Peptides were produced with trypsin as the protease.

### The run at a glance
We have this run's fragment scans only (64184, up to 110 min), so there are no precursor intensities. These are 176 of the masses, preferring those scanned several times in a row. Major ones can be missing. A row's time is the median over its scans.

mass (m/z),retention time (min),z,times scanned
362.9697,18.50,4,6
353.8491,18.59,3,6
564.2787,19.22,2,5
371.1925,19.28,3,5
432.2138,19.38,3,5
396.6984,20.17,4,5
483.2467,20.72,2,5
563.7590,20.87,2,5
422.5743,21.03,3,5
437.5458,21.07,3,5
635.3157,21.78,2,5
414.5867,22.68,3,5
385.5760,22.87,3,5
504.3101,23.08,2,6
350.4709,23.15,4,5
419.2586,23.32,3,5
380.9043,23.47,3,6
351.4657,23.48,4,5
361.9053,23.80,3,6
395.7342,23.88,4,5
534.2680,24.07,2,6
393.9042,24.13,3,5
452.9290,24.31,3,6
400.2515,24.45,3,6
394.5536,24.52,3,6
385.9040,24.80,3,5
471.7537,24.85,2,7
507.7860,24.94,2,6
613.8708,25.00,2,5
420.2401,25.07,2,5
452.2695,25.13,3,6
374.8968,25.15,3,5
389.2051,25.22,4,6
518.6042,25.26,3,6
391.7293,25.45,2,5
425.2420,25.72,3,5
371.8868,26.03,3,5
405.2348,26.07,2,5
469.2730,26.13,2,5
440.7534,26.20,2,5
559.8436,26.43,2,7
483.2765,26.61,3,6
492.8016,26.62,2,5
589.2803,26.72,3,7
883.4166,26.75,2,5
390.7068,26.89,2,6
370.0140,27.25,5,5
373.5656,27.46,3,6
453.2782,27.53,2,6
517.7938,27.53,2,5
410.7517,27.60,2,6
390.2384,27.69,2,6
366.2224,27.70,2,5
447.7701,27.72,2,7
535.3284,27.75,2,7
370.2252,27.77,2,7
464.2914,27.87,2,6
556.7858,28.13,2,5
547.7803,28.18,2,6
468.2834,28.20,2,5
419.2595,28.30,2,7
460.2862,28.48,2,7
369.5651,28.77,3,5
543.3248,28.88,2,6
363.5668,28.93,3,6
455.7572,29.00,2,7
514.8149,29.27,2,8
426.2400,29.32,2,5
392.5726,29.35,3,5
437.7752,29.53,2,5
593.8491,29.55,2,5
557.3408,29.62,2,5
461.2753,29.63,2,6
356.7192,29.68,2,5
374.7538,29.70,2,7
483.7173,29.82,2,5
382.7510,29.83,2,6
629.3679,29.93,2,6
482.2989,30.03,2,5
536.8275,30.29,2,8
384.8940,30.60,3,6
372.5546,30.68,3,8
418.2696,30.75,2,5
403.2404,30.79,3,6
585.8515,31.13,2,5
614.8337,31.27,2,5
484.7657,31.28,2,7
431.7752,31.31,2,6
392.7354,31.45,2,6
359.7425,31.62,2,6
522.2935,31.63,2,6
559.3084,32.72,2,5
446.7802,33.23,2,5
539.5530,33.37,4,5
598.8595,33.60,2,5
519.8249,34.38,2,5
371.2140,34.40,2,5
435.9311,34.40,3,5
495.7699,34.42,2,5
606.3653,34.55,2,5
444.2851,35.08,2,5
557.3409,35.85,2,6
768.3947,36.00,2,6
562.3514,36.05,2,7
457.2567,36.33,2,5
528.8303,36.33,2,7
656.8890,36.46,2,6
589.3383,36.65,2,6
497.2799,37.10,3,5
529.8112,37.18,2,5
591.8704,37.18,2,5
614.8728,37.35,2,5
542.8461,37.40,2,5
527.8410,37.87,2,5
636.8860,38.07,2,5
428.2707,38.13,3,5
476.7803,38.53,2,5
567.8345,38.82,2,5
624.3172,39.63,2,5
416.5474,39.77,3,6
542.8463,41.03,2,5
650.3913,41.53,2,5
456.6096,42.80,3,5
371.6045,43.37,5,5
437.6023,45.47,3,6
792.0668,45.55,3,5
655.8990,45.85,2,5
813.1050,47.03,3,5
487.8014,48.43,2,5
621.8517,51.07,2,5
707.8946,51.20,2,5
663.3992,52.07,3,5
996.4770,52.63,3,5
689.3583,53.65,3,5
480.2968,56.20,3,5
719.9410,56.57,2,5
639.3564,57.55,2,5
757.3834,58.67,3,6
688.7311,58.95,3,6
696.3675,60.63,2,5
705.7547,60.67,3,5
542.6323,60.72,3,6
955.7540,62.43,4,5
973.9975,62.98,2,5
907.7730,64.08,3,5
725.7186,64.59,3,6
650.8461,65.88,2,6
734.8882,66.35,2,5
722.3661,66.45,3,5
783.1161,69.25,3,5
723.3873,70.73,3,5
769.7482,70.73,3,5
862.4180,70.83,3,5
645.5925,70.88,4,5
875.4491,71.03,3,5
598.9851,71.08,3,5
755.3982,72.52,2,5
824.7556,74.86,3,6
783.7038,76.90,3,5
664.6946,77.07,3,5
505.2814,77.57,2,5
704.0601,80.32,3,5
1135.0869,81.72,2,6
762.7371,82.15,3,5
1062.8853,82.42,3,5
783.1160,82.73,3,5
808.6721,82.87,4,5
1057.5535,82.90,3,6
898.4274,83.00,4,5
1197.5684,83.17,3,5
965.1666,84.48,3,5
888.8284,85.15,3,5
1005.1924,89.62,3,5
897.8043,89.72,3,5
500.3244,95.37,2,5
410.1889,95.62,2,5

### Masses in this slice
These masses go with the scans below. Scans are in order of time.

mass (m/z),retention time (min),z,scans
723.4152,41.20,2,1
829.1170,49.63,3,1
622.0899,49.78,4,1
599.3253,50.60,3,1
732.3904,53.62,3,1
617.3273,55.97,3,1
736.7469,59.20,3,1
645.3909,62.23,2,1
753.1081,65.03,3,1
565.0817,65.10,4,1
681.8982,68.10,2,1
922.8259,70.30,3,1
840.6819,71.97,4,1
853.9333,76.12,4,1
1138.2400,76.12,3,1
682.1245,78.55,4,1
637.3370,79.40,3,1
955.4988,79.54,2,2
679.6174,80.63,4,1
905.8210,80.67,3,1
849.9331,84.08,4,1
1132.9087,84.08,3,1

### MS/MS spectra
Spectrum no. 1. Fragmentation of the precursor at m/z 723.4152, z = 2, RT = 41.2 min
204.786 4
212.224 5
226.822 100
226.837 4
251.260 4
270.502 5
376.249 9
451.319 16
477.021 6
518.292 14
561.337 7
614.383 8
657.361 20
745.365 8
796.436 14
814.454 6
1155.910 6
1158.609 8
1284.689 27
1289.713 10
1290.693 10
Marked peaks: 451.32 y1 +K[+304.2071]; 614.38 y2 +Y; 814.45 y4 +AE; 376.25 b1 +[+304.2071]-A; 561.34 b3 +QG
Peptide matches:
1. [+304.2071]-AQGAAEYK[+304.2071] (firm)

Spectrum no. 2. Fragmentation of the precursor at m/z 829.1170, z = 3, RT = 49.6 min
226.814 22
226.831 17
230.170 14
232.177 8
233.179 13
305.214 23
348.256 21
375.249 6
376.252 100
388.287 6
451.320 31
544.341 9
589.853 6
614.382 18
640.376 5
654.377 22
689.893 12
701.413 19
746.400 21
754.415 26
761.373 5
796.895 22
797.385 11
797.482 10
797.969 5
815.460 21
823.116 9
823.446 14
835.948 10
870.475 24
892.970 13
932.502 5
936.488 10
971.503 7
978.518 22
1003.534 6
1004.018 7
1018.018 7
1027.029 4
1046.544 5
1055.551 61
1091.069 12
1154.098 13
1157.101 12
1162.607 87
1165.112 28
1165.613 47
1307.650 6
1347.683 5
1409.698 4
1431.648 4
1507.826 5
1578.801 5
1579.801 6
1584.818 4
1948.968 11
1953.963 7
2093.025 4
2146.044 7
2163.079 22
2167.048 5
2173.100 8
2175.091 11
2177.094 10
Marked peaks: 451.32 y1 +K[+304.2071]; 614.38 y2 +Y; 701.41 y3 +S; 815.46 y4 +N; 978.52 y5 +Y; 1307.65 y8 +EAE; 870.48 y9(2+) +K[+304.2071]; 971.50 y11(2+) +SD; 1055.55 y13(2+) +PA; 376.25 b1 +[+304.2071]-A; 544.34 b3 +PA; 746.40 b5 +SD; 589.85 b6(2+) +K[+304.2071]; 654.38 b7(2+) +E; 689.89 b8(2+) +A; 1507.83 b9 +E; 754.42 b9(2+); 835.95 b10(2+) +Y; 892.97 b11(2+) +N; 936.49 b12(2+) +S; 1018.02 b13(2+) +Y; 1046.54 y13-H2O(2+); 348.26 a1; 823.12 prec-H2O(3+); 823.45 prec-NH3(3+); 932.50 internal-PASDK[+304.2071]E; 305.21 intact tag
Peptide matches:
1. [+304.2071]-APASDK[+304.2071]EAEYNSYK[+304.2071] (firm)

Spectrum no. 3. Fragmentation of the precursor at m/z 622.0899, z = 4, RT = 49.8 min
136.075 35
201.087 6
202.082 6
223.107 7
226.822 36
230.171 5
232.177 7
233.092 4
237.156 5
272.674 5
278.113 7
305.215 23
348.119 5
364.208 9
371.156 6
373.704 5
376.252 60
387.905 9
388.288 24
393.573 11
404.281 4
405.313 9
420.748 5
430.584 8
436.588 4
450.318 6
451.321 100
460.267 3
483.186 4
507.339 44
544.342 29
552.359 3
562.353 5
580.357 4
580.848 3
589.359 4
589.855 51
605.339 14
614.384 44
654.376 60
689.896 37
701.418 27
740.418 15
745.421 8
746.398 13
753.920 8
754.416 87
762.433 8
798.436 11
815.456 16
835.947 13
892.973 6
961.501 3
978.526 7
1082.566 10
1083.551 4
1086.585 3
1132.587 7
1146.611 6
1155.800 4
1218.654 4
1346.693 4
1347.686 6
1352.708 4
Same neutral mass as scan 2, at another charge and at about the same time. Recurring here: scan 2's b9(2+), b10(2+), b11(2+), y1, y2, y3, y4 and y5.
Marked peaks: 451.32 y1 +K[+304.2071]; 614.38 y2 +Y; 701.42 y3 +S; 815.46 y4 +N; 978.53 y5 +Y; 376.25 b1 +[+304.2071]-A; 544.34 b3 +PA; 746.40 b5 +SD; 589.86 b6(2+) +K[+304.2071]; 654.38 b7(2+) +E; 689.90 b8(2+) +A; 754.42 b9(2+) +E; 835.95 b10(2+) +Y; 892.97 b11(2+) +N; 798.44 y4-NH3; 961.50 y5-NH3; 580.85 b6-H2O(2+); 201.09 internal-EA; 202.08 internal-NS; 278.11 internal-YN; 371.16 internal-PASD; 562.35 internal-K[+304.2071]E; 762.43 internal-K[+304.2071]EAE; 136.08 imm. Y; 305.22 intact tag
Peptide matches:
1. [+304.2071]-APASDK[+304.2071]EAEYNSYK[+304.2071] (firm)

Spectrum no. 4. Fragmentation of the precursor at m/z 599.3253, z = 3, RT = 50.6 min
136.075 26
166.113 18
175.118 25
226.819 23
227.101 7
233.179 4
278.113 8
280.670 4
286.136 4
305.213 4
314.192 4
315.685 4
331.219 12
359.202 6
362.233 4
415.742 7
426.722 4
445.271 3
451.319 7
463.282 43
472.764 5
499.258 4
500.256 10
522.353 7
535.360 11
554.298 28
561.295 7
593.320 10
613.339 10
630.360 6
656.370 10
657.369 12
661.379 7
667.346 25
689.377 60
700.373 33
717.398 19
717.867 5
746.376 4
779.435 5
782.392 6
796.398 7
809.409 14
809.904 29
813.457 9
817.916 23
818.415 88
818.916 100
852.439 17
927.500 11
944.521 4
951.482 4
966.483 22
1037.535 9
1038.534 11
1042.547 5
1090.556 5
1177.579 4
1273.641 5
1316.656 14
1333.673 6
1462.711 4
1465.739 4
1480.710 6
Marked peaks: 175.12 y1 +R; 331.22 y2 +R; 166.11 y2(2+); 630.36 y5 +LGE; 315.69 y5(2+); 717.40 y6 +S; 359.20 y6(2+); 415.74 y7(2+) +I; 944.52 y8 +N; 472.76 y8(2+); 554.30 y9(2+) +Y; 1333.67 y11 +PE; 667.35 y11(2+); 717.87 y12(2+) +T; 362.23 b1 +[+304.2071]-G; 463.28 b2 +T; 689.38 b4 +PE; 852.44 b5 +Y; 966.48 b6 +N; 1465.74 b11; 314.19 y2-NH3; 500.26 y4-NH3; 613.34 y5-NH3; 700.37 y6-NH3; 813.46 y7-NH3; 927.50 y8-NH3; 1090.56 y9-NH3; 1316.66 y11-NH3; 445.27 b2-H2O; 661.38 a4; 593.32 prec-H2O(3+); 227.10 internal-PE; 278.11 internal-YN; 136.08 imm. Y; 305.21 intact tag
Peptide matches:
1. [+304.2071]-GTPEYNISLGERR (firm)

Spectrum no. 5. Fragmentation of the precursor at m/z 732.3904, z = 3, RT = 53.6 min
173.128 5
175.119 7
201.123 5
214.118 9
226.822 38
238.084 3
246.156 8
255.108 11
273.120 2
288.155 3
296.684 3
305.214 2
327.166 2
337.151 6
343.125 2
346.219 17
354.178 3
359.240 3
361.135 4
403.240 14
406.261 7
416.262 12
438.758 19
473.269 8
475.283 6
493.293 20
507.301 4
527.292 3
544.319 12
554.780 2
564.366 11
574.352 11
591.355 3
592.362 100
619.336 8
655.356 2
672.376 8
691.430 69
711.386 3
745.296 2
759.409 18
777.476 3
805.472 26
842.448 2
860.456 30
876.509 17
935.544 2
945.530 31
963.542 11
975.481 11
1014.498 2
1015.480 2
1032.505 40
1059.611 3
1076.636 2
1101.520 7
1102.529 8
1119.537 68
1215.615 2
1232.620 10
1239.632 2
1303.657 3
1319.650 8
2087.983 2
Marked peaks: 175.12 y1 +R; 246.16 y2 +A; 359.24 y3 +L; 416.26 y4 +G; 544.32 y5 +Q; 672.38 y6 +Q; 759.41 y7 +S; 860.46 y8 +T; 975.48 y9 +D; 1032.51 y10 +G; 1119.54 y11 +S; 1232.62 y12 +I; 1319.65 y13 +S; 406.26 b1 +[+304.2071]-T; 493.29 b2 +S; 592.36 b3 +V; 691.43 b4 +V; 805.47 b5 +N; 876.51 b6 +A; 963.54 b7 +S; 527.29 y5-NH3; 655.36 y6-NH3; 842.45 y8-H2O; 1014.50 y10-H2O; 1015.48 y10-NH3; 1101.52 y11-H2O; 475.28 b2-H2O; 574.35 b3-H2O; 945.53 b7-H2O; 564.37 a3; 777.48 a5; 935.54 a7; 173.13 internal-SI-CO; 201.12 internal-SI; 214.12 internal-VN; 255.11 internal-NAS-H2O; 273.12 internal-NAS; 288.16 internal-SIS; 361.14 internal-SGDT; 305.21 intact tag; 1102.53 y11-H2O M+1
Peptide matches:
1. [+304.2071]-TSVVNASISGDTSQQGLAR (firm)

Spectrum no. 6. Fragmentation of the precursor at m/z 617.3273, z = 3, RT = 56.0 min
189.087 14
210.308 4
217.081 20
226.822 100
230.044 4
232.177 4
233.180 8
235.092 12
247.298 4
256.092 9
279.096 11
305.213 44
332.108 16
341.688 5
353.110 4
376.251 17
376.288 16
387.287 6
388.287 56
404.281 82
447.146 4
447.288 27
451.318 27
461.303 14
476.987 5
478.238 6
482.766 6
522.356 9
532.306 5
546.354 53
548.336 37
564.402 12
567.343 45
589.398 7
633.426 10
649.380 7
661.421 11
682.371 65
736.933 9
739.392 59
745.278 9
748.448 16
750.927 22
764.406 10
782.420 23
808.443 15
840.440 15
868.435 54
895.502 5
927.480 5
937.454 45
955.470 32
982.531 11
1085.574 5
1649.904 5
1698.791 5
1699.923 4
Marked peaks: 235.09 y2 +TD; 782.42 y4 +K[+304.2071]D; 895.50 y5 +L; 982.53 y6 +S; 404.28 b1 +[+304.2071]-V; 567.34 b2 +Y; 682.37 b3 +D; 739.39 b4 +G; 868.44 b5 +E; 955.47 b6 +S; 750.93 b8(2+) +LK[+304.2071]; 808.44 b9(2+) +D; 217.08 y2-H2O; 332.11 y3-H2O; 764.41 y4-H2O; 482.77 y6-H2O(2+); 937.45 b6-H2O; 376.29 a1; 840.44 a5; 279.10 internal-YD; 548.34 internal-K[+304.2071]D; 633.43 internal-SLK[+304.2071]; 649.38 internal-K[+304.2071]DT; 661.42 internal-LK[+304.2071]D; 748.45 internal-SLK[+304.2071]D; 305.21 intact tag
Peptide matches:
1. [+304.2071]-VYDGESLK[+304.2071]DTD (firm)

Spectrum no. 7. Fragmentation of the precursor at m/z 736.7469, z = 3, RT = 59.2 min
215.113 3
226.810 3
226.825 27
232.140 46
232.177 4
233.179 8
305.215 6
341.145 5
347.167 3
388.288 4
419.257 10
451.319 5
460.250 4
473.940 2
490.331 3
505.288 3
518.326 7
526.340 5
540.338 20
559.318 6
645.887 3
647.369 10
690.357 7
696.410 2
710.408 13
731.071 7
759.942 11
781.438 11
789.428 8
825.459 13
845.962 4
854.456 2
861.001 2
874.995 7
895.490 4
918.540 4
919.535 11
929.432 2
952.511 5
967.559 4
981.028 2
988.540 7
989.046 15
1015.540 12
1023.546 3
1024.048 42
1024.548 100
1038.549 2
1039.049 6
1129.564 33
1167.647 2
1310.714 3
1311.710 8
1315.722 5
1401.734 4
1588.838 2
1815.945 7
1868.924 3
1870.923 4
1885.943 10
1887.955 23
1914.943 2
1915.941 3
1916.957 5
Marked peaks: 232.14 y2 +GR; 347.17 y3 +D; 460.25 y4 +I; 559.32 y5 +V; 690.36 y6 +M; 789.43 y7 +V; 1129.56 y10 +PNE; 781.44 y11(2+) +K[+304.2071]; 845.96 y12(2+) +E; 895.49 y13(2+) +V; 419.26 b1 +[+304.2071]-N; 518.33 b2 +V; 647.37 b3 +E; 540.34 b4(2+) +K[+304.2071]; 645.89 b6(2+) +PN; 710.41 b7(2+) +E; 759.94 b8(2+) +V; 825.46 b9(2+) +M; 875.00 b10(2+) +V; 989.05 b12(2+) +ID; 215.11 y2-NH3; 490.33 a2; 731.07 prec-NH3(3+); 341.15 internal-PNE; 305.22 intact tag
Peptide matches:
1. [+304.2071]-NVEK[+304.2071]PNEVMVIDGR (firm)

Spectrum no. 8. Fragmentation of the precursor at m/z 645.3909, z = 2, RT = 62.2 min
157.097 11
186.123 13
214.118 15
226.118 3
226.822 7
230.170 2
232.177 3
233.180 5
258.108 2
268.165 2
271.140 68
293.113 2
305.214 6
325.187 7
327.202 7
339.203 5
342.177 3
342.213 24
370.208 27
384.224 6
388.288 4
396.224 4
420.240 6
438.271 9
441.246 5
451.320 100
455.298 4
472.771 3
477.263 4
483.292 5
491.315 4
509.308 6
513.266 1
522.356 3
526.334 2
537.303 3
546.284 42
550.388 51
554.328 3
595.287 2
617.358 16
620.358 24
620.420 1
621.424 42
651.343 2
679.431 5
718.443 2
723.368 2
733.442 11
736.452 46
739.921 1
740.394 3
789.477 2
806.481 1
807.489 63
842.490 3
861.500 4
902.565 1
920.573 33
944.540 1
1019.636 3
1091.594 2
Marked peaks: 451.32 y1 +K[+304.2071]; 550.39 y2 +V; 621.42 y3 +A; 736.45 y4 +D; 807.49 y5 +A; 920.57 y6 +L; 1019.64 y7 +V; 157.10 b2 +GV; 271.14 b3 +N; 370.21 b4 +V; 483.29 b5 +L; 554.33 b6 +A; 740.39 b8 +DA; 718.44 y4-H2O; 789.48 y5-H2O; 902.57 y6-H2O; 537.30 b6-NH3; 651.34 b7-H2O; 723.37 b8-NH3; 342.21 a4; 455.30 a5; 526.33 a6; 186.12 internal-VN-CO; 214.12 internal-VN; 258.11 internal-ADA; 327.20 internal-NVL; 305.21 intact tag
Peptide matches:
1. GVNVLADAVK[+304.2071] (firm)

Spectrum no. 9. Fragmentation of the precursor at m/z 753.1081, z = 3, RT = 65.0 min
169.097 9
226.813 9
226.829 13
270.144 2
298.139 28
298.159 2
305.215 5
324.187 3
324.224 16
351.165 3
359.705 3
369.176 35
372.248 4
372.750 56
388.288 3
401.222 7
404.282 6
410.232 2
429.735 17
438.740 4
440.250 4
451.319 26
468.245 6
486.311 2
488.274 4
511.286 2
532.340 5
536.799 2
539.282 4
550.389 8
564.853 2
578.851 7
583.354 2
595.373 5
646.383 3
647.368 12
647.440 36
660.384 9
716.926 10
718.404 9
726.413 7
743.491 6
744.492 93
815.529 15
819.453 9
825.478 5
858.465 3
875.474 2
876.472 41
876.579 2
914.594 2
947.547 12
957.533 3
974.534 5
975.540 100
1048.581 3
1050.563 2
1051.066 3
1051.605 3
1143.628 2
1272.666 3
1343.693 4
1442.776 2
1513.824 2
Marked peaks: 451.32 y1 +K[+304.2071]; 550.39 y2 +V; 647.44 y3 +P; 324.22 y3(2+); 744.49 y4 +P; 372.75 y4(2+); 815.53 y5 +A; 914.59 y6 +V; 404.28 b1 +[+304.2071]-V; 532.34 b2 +Q; 647.37 b3 +D; 718.40 b4 +A; 819.45 b5 +T; 876.47 b6 +G; 975.54 b7 +V; 1143.63 b9 +PA; 1272.67 b10 +E; 1442.78 b12 +AV; 1513.82 b13 +A; 858.47 b6-H2O; 957.53 b7-H2O; 947.55 a7; 169.10 internal-PA; 298.14 internal-PAE; 369.18 internal-PAEA; 468.25 internal-PAEAV; 539.28 internal-PAEAVA; 305.22 intact tag
Peptide matches:
1. [+304.2071]-VQDATGVPAEAVAPPVK[+304.2071] (firm)

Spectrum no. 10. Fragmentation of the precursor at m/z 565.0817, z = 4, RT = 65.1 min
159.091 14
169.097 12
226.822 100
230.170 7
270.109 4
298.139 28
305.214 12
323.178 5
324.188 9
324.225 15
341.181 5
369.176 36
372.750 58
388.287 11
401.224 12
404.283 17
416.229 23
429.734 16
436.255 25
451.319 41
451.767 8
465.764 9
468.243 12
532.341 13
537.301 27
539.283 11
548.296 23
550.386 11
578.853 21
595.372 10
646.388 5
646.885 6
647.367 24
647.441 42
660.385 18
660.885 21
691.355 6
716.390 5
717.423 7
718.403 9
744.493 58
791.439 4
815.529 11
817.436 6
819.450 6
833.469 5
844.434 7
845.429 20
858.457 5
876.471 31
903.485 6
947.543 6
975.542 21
Same neutral mass as scan 9, at another charge and at about the same time. Shared peaks include that scan's b7, y1, y2, y3, y3(2+), y4, y4(2+) and y5.
Marked peaks: 451.32 y1 +K[+304.2071]; 550.39 y2 +V; 647.44 y3 +P; 324.23 y3(2+); 744.49 y4 +P; 372.75 y4(2+); 815.53 y5 +A; 404.28 b1 +[+304.2071]-V; 532.34 b2 +Q; 647.37 b3 +D; 718.40 b4 +A; 819.45 b5 +T; 876.47 b6 +G; 975.54 b7 +V; 858.46 b6-H2O; 947.54 a7; 298.14 internal-PAE; 369.18 internal-PAEA; 468.24 internal-PAEAV; 539.28 internal-PAEAVA; 305.21 intact tag
Peptide matches:
1. [+304.2071]-VQDATGVPAEAVAPPVK[+304.2071] (firm)

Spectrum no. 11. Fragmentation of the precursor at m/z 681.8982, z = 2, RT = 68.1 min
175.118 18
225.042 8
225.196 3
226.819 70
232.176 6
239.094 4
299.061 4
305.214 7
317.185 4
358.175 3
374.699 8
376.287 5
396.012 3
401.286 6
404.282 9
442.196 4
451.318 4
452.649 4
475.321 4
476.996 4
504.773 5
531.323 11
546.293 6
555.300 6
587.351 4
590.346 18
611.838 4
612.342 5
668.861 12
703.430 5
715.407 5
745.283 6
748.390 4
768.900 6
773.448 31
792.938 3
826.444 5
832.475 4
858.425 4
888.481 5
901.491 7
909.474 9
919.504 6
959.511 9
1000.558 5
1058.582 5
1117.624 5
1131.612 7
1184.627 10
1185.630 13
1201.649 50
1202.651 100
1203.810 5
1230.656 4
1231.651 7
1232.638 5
Marked peaks: 175.12 y1 +R; 531.32 y5; 773.45 y7 +IE; 888.48 y8 +D; 959.51 y9 +A; 404.28 b1 +[+304.2071]-V; 475.32 b2 +A; 590.35 b3 +D; 703.43 b4 +I; 832.48 b5 +E; 919.50 b6 +S; 901.49 b6-H2O; 1000.56 b7-H2O; 376.29 a1; 305.21 intact tag
Peptide matches:
1. [+304.2071]-VADIESVVAR (firm)

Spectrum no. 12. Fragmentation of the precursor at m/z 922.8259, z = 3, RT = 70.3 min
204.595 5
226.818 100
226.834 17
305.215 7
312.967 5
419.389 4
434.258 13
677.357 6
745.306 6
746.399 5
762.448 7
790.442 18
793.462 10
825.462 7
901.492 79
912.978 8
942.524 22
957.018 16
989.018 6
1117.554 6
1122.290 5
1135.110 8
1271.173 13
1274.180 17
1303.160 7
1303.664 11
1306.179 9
Marked peaks: 746.40 y6; 942.52 y8 +PV; 825.46 y11(2+) +M[+15.9949]K[+304.2071]Q; 989.02 y14(2+) +PDD; 434.26 b1 +[+304.2071]-E; 677.36 b3 +WG; 790.44 b4 +L; 1117.55 b7 +PDD; 912.98 b10(2+) +M[+15.9949]K[+304.2071]Q; 793.46 y11-CH4SO(2+); 957.02 y14-CH4SO(2+); 762.45 a4; 901.49 prec-CH4SO(3+); 305.22 intact tag
Peptide matches:
1. [+304.2071]-EWGLPDDM[+15.9949]K[+304.2071]QPVVIETER (good)

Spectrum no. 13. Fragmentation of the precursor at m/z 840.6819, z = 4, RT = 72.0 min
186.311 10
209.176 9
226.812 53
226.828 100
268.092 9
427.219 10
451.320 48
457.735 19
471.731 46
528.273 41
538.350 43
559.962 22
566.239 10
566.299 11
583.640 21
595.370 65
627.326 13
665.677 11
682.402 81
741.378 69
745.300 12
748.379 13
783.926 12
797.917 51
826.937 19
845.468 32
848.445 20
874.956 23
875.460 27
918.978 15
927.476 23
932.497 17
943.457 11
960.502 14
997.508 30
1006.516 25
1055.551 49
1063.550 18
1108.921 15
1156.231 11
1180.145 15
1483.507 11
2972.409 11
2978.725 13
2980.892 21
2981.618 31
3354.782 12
Marked peaks: 451.32 y1 +K[+304.2071]; 538.35 y2 +S; 595.37 y3 +G; 682.40 y4 +S; 845.47 y5 +Y; 932.50 y6 +S; 997.51 y17(2+); 748.38 b4; 471.73 b6(2+) +GH; 1055.55 b7 +L; 528.27 b7(2+); 627.33 b9(2+) +PT; 741.38 b11(2+) +LD; 797.92 b12(2+) +L; 848.45 b13(2+) +T; 927.48 b15(2+) +AS; 1006.52 b17(2+) +TG; 874.96 b14-H2O(2+); 875.46 b14-NH3(2+); 918.98 b15-NH3(2+); 427.22 internal-PTLD
Peptide matches:
1. [+304.2071]-Q[+0.9840]AQDGHLPTLDLTASTGISDTSYSGSK[+304.2071] (fair)
2. [+304.2071]-QAQ[+0.9840]DGHLPTLDLTASTGISDTSYSGSK[+304.2071] (speculative)
The peaks do not settle the modification site.

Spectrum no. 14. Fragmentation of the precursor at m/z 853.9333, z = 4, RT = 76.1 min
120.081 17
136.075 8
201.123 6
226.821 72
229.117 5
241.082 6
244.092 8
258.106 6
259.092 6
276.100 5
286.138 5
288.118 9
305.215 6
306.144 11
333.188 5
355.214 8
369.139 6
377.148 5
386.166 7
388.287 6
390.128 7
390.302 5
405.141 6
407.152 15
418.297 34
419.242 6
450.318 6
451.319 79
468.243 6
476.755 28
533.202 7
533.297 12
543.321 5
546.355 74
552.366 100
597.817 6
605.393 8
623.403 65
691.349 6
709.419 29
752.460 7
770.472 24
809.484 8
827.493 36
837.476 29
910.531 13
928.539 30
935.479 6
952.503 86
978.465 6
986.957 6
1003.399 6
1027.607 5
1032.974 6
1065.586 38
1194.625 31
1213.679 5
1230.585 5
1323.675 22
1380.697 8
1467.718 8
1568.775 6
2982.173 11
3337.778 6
Marked peaks: 451.32 y1 +K[+304.2071]; 552.37 y2 +T; 623.40 y3 +A; 770.47 y4 +F; 827.49 y5 +G; 928.54 y6 +T; 1027.61 y7 +V; 1213.68 y9 +DA; 418.30 b1 +[+304.2071]-I; 546.36 b2 +Q; 709.42 b3 +Y; 837.48 b4 +Q; 952.50 b5 +D; 1065.59 b6 +I; 1194.63 b7 +E; 1323.68 b8 +E; 1380.70 b9 +G; 1467.72 b10 +S; 1568.78 b11 +T; 605.39 y3-H2O; 752.46 y4-H2O; 809.48 y5-H2O; 910.53 y6-H2O; 935.48 b5-NH3; 390.30 a1; 201.12 internal-VT; 229.12 internal-DI; 241.08 internal-EE-H2O; 244.09 internal-QD; 258.11 internal-QE; 259.09 internal-EE; 276.10 internal-M[+15.9949]Q; 286.14 internal-VDA; 306.14 internal-TGF; 377.15 internal-TM[+15.9949]Q; 386.17 internal-QEQ; 405.14 internal-M[+15.9949]QE; 407.15 internal-YQD; 533.20 internal-M[+15.9949]QEQ; 120.08 imm. F; 136.08 imm. Y; 305.22 intact tag
Peptide matches:
1. [+304.2071]-IQYQDIEEGSTM[+15.9949]QEQVDAVTGFATK[+304.2071] (firm)

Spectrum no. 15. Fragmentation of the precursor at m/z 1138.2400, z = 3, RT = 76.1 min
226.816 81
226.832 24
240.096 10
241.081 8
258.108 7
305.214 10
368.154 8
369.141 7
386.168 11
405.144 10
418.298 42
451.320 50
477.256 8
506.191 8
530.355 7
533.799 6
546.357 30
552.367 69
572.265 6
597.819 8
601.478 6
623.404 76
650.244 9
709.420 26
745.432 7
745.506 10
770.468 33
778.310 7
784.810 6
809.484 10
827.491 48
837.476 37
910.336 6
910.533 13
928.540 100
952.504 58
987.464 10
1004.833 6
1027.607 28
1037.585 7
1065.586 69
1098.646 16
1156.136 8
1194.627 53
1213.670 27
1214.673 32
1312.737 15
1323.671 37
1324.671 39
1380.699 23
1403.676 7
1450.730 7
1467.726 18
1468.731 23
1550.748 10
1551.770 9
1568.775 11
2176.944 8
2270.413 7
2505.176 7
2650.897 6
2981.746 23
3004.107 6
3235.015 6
The same neutral mass as scan 14, in a different charge state and at about the same time. Recurring here: that scan's y1, y2, y3, y4, y5, y6, y7 and y9.
Marked peaks: 451.32 y1 +K[+304.2071]; 552.37 y2 +T; 623.40 y3 +A; 770.47 y4 +F; 827.49 y5 +G; 928.54 y6 +T; 1027.61 y7 +V; 1098.65 y8 +A; 1213.67 y9 +D; 1312.74 y10 +V; 418.30 b1 +[+304.2071]-I; 546.36 b2 +Q; 709.42 b3 +Y; 837.48 b4 +Q; 952.50 b5 +D; 1065.59 b6 +I; 1194.63 b7 +E; 1323.67 b8 +E; 1380.70 b9 +G; 1467.73 b10 +S; 1568.78 b11 +T; 809.48 y5-H2O; 910.53 y6-H2O; 1550.75 b11-H2O; 240.10 internal-QE-H2O; 258.11 internal-QE; 368.15 internal-QEQ-H2O; 386.17 internal-QEQ; 405.14 internal-M[+15.9949]QE; 506.19 internal-TM[+15.9949]QE; 305.21 intact tag; 1214.67 y9 M+1; 1324.67 b8 M+1; 1468.73 b10 M+1
Peptide matches:
1. [+304.2071]-IQYQDIEEGSTM[+15.9949]QEQVDAVTGFATK[+304.2071] (firm)

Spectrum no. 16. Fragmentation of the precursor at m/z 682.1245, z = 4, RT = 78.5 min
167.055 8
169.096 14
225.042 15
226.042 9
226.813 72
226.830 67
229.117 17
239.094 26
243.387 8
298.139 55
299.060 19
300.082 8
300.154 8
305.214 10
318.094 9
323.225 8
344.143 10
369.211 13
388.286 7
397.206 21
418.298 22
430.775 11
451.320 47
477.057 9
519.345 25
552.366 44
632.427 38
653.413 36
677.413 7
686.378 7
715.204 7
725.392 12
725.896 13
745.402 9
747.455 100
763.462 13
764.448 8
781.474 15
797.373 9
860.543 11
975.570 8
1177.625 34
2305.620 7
Marked peaks: 451.32 y1 +K[+304.2071]; 552.37 y2 +T; 653.41 y3 +T; 781.47 y4 +Q; 725.39 y11(2+); 418.30 b1 +[+304.2071]-L; 519.35 b2 +T; 632.43 b3 +I; 747.46 b4 +D; 860.54 b5 +L; 975.57 b6 +D; 1177.63 b8 +SD; 763.46 y4-H2O; 764.45 y4-NH3; 169.10 internal-PA; 229.12 internal-ID; 298.14 internal-PAE; 300.08 internal-DSD-H2O; 300.15 internal-AEV; 318.09 internal-DSD; 344.14 internal-DLD; 397.21 internal-VPAE; 305.21 intact tag; 725.90 y11(2+) M+1
Peptide matches:
1. [+304.2071]-LTIDLDSDVPAEVSGQQTTK[+304.2071] (firm)

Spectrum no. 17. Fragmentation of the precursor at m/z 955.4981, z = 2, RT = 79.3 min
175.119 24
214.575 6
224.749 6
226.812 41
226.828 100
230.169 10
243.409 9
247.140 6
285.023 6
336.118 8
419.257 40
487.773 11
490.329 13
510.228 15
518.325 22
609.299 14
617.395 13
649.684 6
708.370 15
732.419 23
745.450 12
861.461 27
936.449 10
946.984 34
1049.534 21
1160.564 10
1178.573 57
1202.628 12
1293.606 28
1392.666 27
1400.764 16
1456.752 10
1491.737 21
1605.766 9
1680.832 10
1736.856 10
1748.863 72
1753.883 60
Marked peaks: 175.12 y1 +R; 510.23 y4 +YGD; 609.30 y5 +V; 708.37 y6 +V; 936.45 y8 +NN; 1049.53 y9 +L; 1178.57 y10 +E; 1293.61 y11 +D; 1392.67 y12 +V; 1491.74 y13 +V; 419.26 b1 +[+304.2071]-N; 518.33 b2 +V; 617.40 b3 +V; 732.42 b4 +D; 861.46 b5 +E; 1202.63 b8 +LNN; 1400.76 b10 +VV; 1160.56 y10-H2O; 490.33 a2; 946.98 prec-NH3(2+); 336.12 internal-YGD
Peptide matches:
1. [+304.2071]-NVVDELNNVVYGDR (firm)

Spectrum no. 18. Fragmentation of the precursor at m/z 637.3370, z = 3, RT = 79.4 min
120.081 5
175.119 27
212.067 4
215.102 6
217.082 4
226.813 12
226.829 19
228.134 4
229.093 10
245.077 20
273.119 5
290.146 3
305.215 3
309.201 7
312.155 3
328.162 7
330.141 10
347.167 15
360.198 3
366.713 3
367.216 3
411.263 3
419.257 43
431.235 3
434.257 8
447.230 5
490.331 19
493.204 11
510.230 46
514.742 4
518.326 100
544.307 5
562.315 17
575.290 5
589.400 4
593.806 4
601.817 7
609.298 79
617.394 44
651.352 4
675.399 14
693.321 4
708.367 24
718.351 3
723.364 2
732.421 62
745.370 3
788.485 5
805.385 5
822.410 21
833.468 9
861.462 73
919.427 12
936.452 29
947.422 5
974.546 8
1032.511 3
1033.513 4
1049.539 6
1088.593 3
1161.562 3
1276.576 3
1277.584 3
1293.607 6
Same neutral mass as scan 17, in a different charge state and at about the same time. Recurring here: that scan's b5, y1, y4, y5, y6, y8, y9 and y11.
Marked peaks: 175.12 y1 +R; 290.15 y2 +D; 347.17 y3 +G; 510.23 y4 +Y; 609.30 y5 +V; 708.37 y6 +V; 822.41 y7 +N; 936.45 y8 +N; 1049.54 y9 +L; 1293.61 y11 +DE; 419.26 b1 +[+304.2071]-N; 518.33 b2 +V; 617.39 b3 +V; 732.42 b4 +D; 861.46 b5 +E; 974.55 b6 +L; 1088.59 b7 +N; 273.12 y2-NH3; 330.14 y3-NH3; 493.20 y4-NH3; 805.39 y7-NH3; 919.43 y8-NH3; 1032.51 y9-NH3; 1161.56 y10-NH3; 1276.58 y11-NH3; 490.33 a2; 589.40 a3; 833.47 a5; 215.10 internal-VD; 217.08 internal-DE-CO; 228.13 internal-LN; 229.09 internal-NN; 245.08 internal-DE; 328.16 internal-NNV; 305.22 intact tag; 1277.58 y11-NH3 M+1
Peptide matches:
1. [+304.2071]-NVVDELNNVVYGDR (firm)

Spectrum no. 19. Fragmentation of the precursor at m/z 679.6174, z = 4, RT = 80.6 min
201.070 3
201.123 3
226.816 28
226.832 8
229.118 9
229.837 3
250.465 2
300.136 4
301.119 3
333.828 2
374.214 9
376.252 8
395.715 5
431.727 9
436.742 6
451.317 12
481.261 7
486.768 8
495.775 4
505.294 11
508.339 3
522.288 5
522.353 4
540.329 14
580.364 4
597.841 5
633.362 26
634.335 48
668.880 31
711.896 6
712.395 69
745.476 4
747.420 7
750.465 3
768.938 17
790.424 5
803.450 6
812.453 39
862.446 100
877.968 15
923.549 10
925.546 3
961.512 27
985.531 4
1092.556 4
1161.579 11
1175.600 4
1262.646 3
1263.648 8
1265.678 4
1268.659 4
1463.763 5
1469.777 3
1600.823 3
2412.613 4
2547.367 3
Marked peaks: 451.32 y1 +K[+304.2071]; 580.36 y2 +E; 923.55 y5 +PFV; 540.33 y6(2+) +R; 597.84 y7(2+) +D; 633.36 y8(2+) +A; 668.88 y9(2+) +A; 712.40 y10(2+) +S; 768.94 y11(2+) +L; 812.45 y12(2+) +S; 877.97 y13(2+) +M; 376.25 b1 +[+304.2071]-A; 505.29 b2 +E; 634.34 b3 +E; 747.42 b4 +I; 862.45 b5 +D; 961.51 b6 +V; 1092.56 b7 +M; 803.45 y12-H2O(2+); 1161.58 b8-H2O; 201.12 internal-SL; 229.12 internal-ID
Peptide matches:
1. [+304.2071]-AEEIDVMSLSAADRPFVEK[+304.2071] (firm)

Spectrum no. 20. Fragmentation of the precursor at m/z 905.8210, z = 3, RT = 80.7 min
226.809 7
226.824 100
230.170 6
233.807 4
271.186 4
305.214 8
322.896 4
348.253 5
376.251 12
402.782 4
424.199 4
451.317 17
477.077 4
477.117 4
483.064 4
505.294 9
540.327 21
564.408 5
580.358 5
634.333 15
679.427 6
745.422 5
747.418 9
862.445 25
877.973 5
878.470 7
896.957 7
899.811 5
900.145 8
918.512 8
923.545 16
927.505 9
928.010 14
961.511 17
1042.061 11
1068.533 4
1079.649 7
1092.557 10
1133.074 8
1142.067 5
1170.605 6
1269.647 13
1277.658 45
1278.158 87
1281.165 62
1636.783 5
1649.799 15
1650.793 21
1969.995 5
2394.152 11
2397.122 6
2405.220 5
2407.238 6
Same neutral mass as scan 19, at another charge and at about the same time. The peaks in common include that scan's b5, b6, b7, y1, y2, y5, y6(2+) and y13(2+).
Marked peaks: 451.32 y1 +K[+304.2071]; 580.36 y2 +E; 679.43 y3 +V; 923.55 y5 +PF; 1079.65 y6 +R; 540.33 y6(2+); 877.97 y13(2+); 927.51 y14(2+) +V; 1170.61 y18(2+); 376.25 b1 +[+304.2071]-A; 505.29 b2 +E; 634.33 b3 +E; 747.42 b4 +I; 862.45 b5 +D; 961.51 b6 +V; 1092.56 b7 +M; 1636.78 b13; 896.96 b14(2+) +R; 1068.53 b17(2+) +PFV; 1133.07 b18(2+) +E; 918.51 y14-H2O(2+); 348.25 a1; 899.81 prec-H2O(3+); 900.15 prec-NH3(3+); 305.21 intact tag; 878.47 y13(2+) M+1; 928.01 y14(2+) M+1
Peptide matches:
1. [+304.2071]-AEEIDVMSLSAADRPFVEK[+304.2071] (firm)

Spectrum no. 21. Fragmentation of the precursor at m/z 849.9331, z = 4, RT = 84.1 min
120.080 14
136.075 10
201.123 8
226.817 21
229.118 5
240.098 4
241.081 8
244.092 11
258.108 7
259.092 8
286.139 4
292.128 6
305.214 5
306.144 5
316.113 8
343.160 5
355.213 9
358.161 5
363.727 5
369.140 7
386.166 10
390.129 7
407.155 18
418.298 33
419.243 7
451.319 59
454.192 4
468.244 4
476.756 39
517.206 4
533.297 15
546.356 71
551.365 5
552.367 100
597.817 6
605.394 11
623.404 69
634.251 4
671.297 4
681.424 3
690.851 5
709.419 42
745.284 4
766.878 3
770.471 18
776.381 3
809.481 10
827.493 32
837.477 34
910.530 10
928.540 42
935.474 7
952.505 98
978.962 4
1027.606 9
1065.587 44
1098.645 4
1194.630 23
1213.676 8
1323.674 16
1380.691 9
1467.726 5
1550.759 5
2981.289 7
Relative to scan 15, this peptide measures about 15.99 Da lighter. Shared peaks include that scan's y2, y3, y4, y5, y6, y7, y8 and y9.
Marked peaks: 451.32 y1 +K[+304.2071]; 552.37 y2 +T; 623.40 y3 +A; 770.47 y4 +F; 827.49 y5 +G; 928.54 y6 +T; 1027.61 y7 +V; 1098.65 y8 +A; 1213.68 y9 +D; 418.30 b1 +[+304.2071]-I; 546.36 b2 +Q; 709.42 b3 +Y; 837.48 b4 +Q; 952.51 b5 +D; 1065.59 b6 +I; 1194.63 b7 +E; 1323.67 b8 +E; 1380.69 b9 +G; 1467.73 b10 +S; 605.39 y3-H2O; 809.48 y5-H2O; 910.53 y6-H2O; 935.47 b5-NH3; 1550.76 b11-H2O; 681.42 a3; 201.12 internal-VT; 229.12 internal-DI; 240.10 internal-QE-H2O; 241.08 internal-EE-H2O; 244.09 internal-QD; 258.11 internal-QE; 259.09 internal-EE; 286.14 internal-VDA; 292.13 internal-QY; 306.14 internal-TGF; 316.11 internal-EEG; 343.16 internal-QVD; 358.16 internal-DIE; 386.17 internal-QEQ; 407.16 internal-YQD; 517.21 internal-MQEQ; 120.08 imm. F; 136.08 imm. Y; 305.21 intact tag
Peptide matches:
1. [+304.2071]-IQYQDIEEGSTMQEQVDAVTGFATK[+304.2071] (firm)

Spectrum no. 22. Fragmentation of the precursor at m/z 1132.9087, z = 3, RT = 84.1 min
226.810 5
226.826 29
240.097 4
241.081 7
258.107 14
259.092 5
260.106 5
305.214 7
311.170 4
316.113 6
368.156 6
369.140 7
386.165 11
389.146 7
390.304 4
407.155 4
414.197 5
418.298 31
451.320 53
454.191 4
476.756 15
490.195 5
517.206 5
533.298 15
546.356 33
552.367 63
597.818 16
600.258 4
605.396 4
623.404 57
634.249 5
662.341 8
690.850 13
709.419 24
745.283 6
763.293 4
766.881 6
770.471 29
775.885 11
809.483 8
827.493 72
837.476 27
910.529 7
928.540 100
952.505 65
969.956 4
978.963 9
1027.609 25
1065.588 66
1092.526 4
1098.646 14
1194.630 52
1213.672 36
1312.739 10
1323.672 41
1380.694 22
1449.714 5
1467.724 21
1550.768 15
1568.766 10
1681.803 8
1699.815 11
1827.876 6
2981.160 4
Same neutral mass as scan 21, in a different charge state and at about the same time. The peaks in common include that scan's y2, y3, y4, y5, y6, y7, y8 and y9.
Marked peaks: 451.32 y1 +K[+304.2071]; 552.37 y2 +T; 623.40 y3 +A; 770.47 y4 +F; 827.49 y5 +G; 928.54 y6 +T; 1027.61 y7 +V; 1098.65 y8 +A; 1213.67 y9 +D; 1312.74 y10 +V; 418.30 b1 +[+304.2071]-I; 546.36 b2 +Q; 709.42 b3 +Y; 837.48 b4 +Q; 952.51 b5 +D; 1065.59 b6 +I; 1194.63 b7 +E; 1323.67 b8 +E; 1380.69 b9 +G; 1467.72 b10 +S; 1568.77 b11 +T; 1699.82 b12 +M; 1827.88 b13 +Q; 605.40 y3-H2O; 809.48 y5-H2O; 910.53 y6-H2O; 1449.71 b10-H2O; 1550.77 b11-H2O; 1681.80 b12-H2O; 390.30 a1; 240.10 internal-QE-H2O; 241.08 internal-EE-H2O; 258.11 internal-QE; 259.09 internal-EE; 260.11 internal-MQ; 316.11 internal-EEG; 368.16 internal-QEQ-H2O; 386.17 internal-QEQ; 389.15 internal-MQE; 407.16 internal-YQD; 414.20 internal-QVDA; 490.20 internal-TMQE; 517.21 internal-MQEQ; 305.21 intact tag
Peptide matches:
1. [+304.2071]-IQYQDIEEGSTMQEQVDAVTGFATK[+304.2071] (firm)

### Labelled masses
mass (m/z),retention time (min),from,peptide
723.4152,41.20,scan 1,[+304.2071]-AQGAAEYK[+304.2071]
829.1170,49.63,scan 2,[+304.2071]-APASDK[+304.2071]EAEYNSYK[+304.2071]
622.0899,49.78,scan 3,[+304.2071]-APASDK[+304.2071]EAEYNSYK[+304.2071]
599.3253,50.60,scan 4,[+304.2071]-GTPEYNISLGERR
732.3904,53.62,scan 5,[+304.2071]-TSVVNASISGDTSQQGLAR
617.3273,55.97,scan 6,[+304.2071]-VYDGESLK[+304.2071]DTD
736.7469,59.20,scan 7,[+304.2071]-NVEK[+304.2071]PNEVMVIDGR
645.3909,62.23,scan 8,GVNVLADAVK[+304.2071]
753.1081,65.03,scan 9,[+304.2071]-VQDATGVPAEAVAPPVK[+304.2071]
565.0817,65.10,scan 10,[+304.2071]-VQDATGVPAEAVAPPVK[+304.2071]
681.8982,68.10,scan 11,[+304.2071]-VADIESVVAR
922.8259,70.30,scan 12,[+304.2071]-EWGLPDDM[+15.9949]K[+304.2071]QPVVIETER
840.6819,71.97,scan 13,[+304.2071]-Q[+0.9840]AQDGHLPTLDLTASTGISDTSYSGSK[+304.2071] (site uncertain)
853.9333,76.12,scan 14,[+304.2071]-IQYQDIEEGSTM[+15.9949]QEQVDAVTGFATK[+304.2071]
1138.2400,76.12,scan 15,[+304.2071]-IQYQDIEEGSTM[+15.9949]QEQVDAVTGFATK[+304.2071]
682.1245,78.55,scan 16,[+304.2071]-LTIDLDSDVPAEVSGQQTTK[+304.2071]
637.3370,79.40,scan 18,[+304.2071]-NVVDELNNVVYGDR
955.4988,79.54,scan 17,[+304.2071]-NVVDELNNVVYGDR
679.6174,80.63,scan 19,[+304.2071]-AEEIDVMSLSAADRPFVEK[+304.2071]
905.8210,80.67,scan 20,[+304.2071]-AEEIDVMSLSAADRPFVEK[+304.2071]
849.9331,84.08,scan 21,[+304.2071]-IQYQDIEEGSTMQEQVDAVTGFATK[+304.2071]
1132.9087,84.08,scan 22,[+304.2071]-IQYQDIEEGSTMQEQVDAVTGFATK[+304.2071]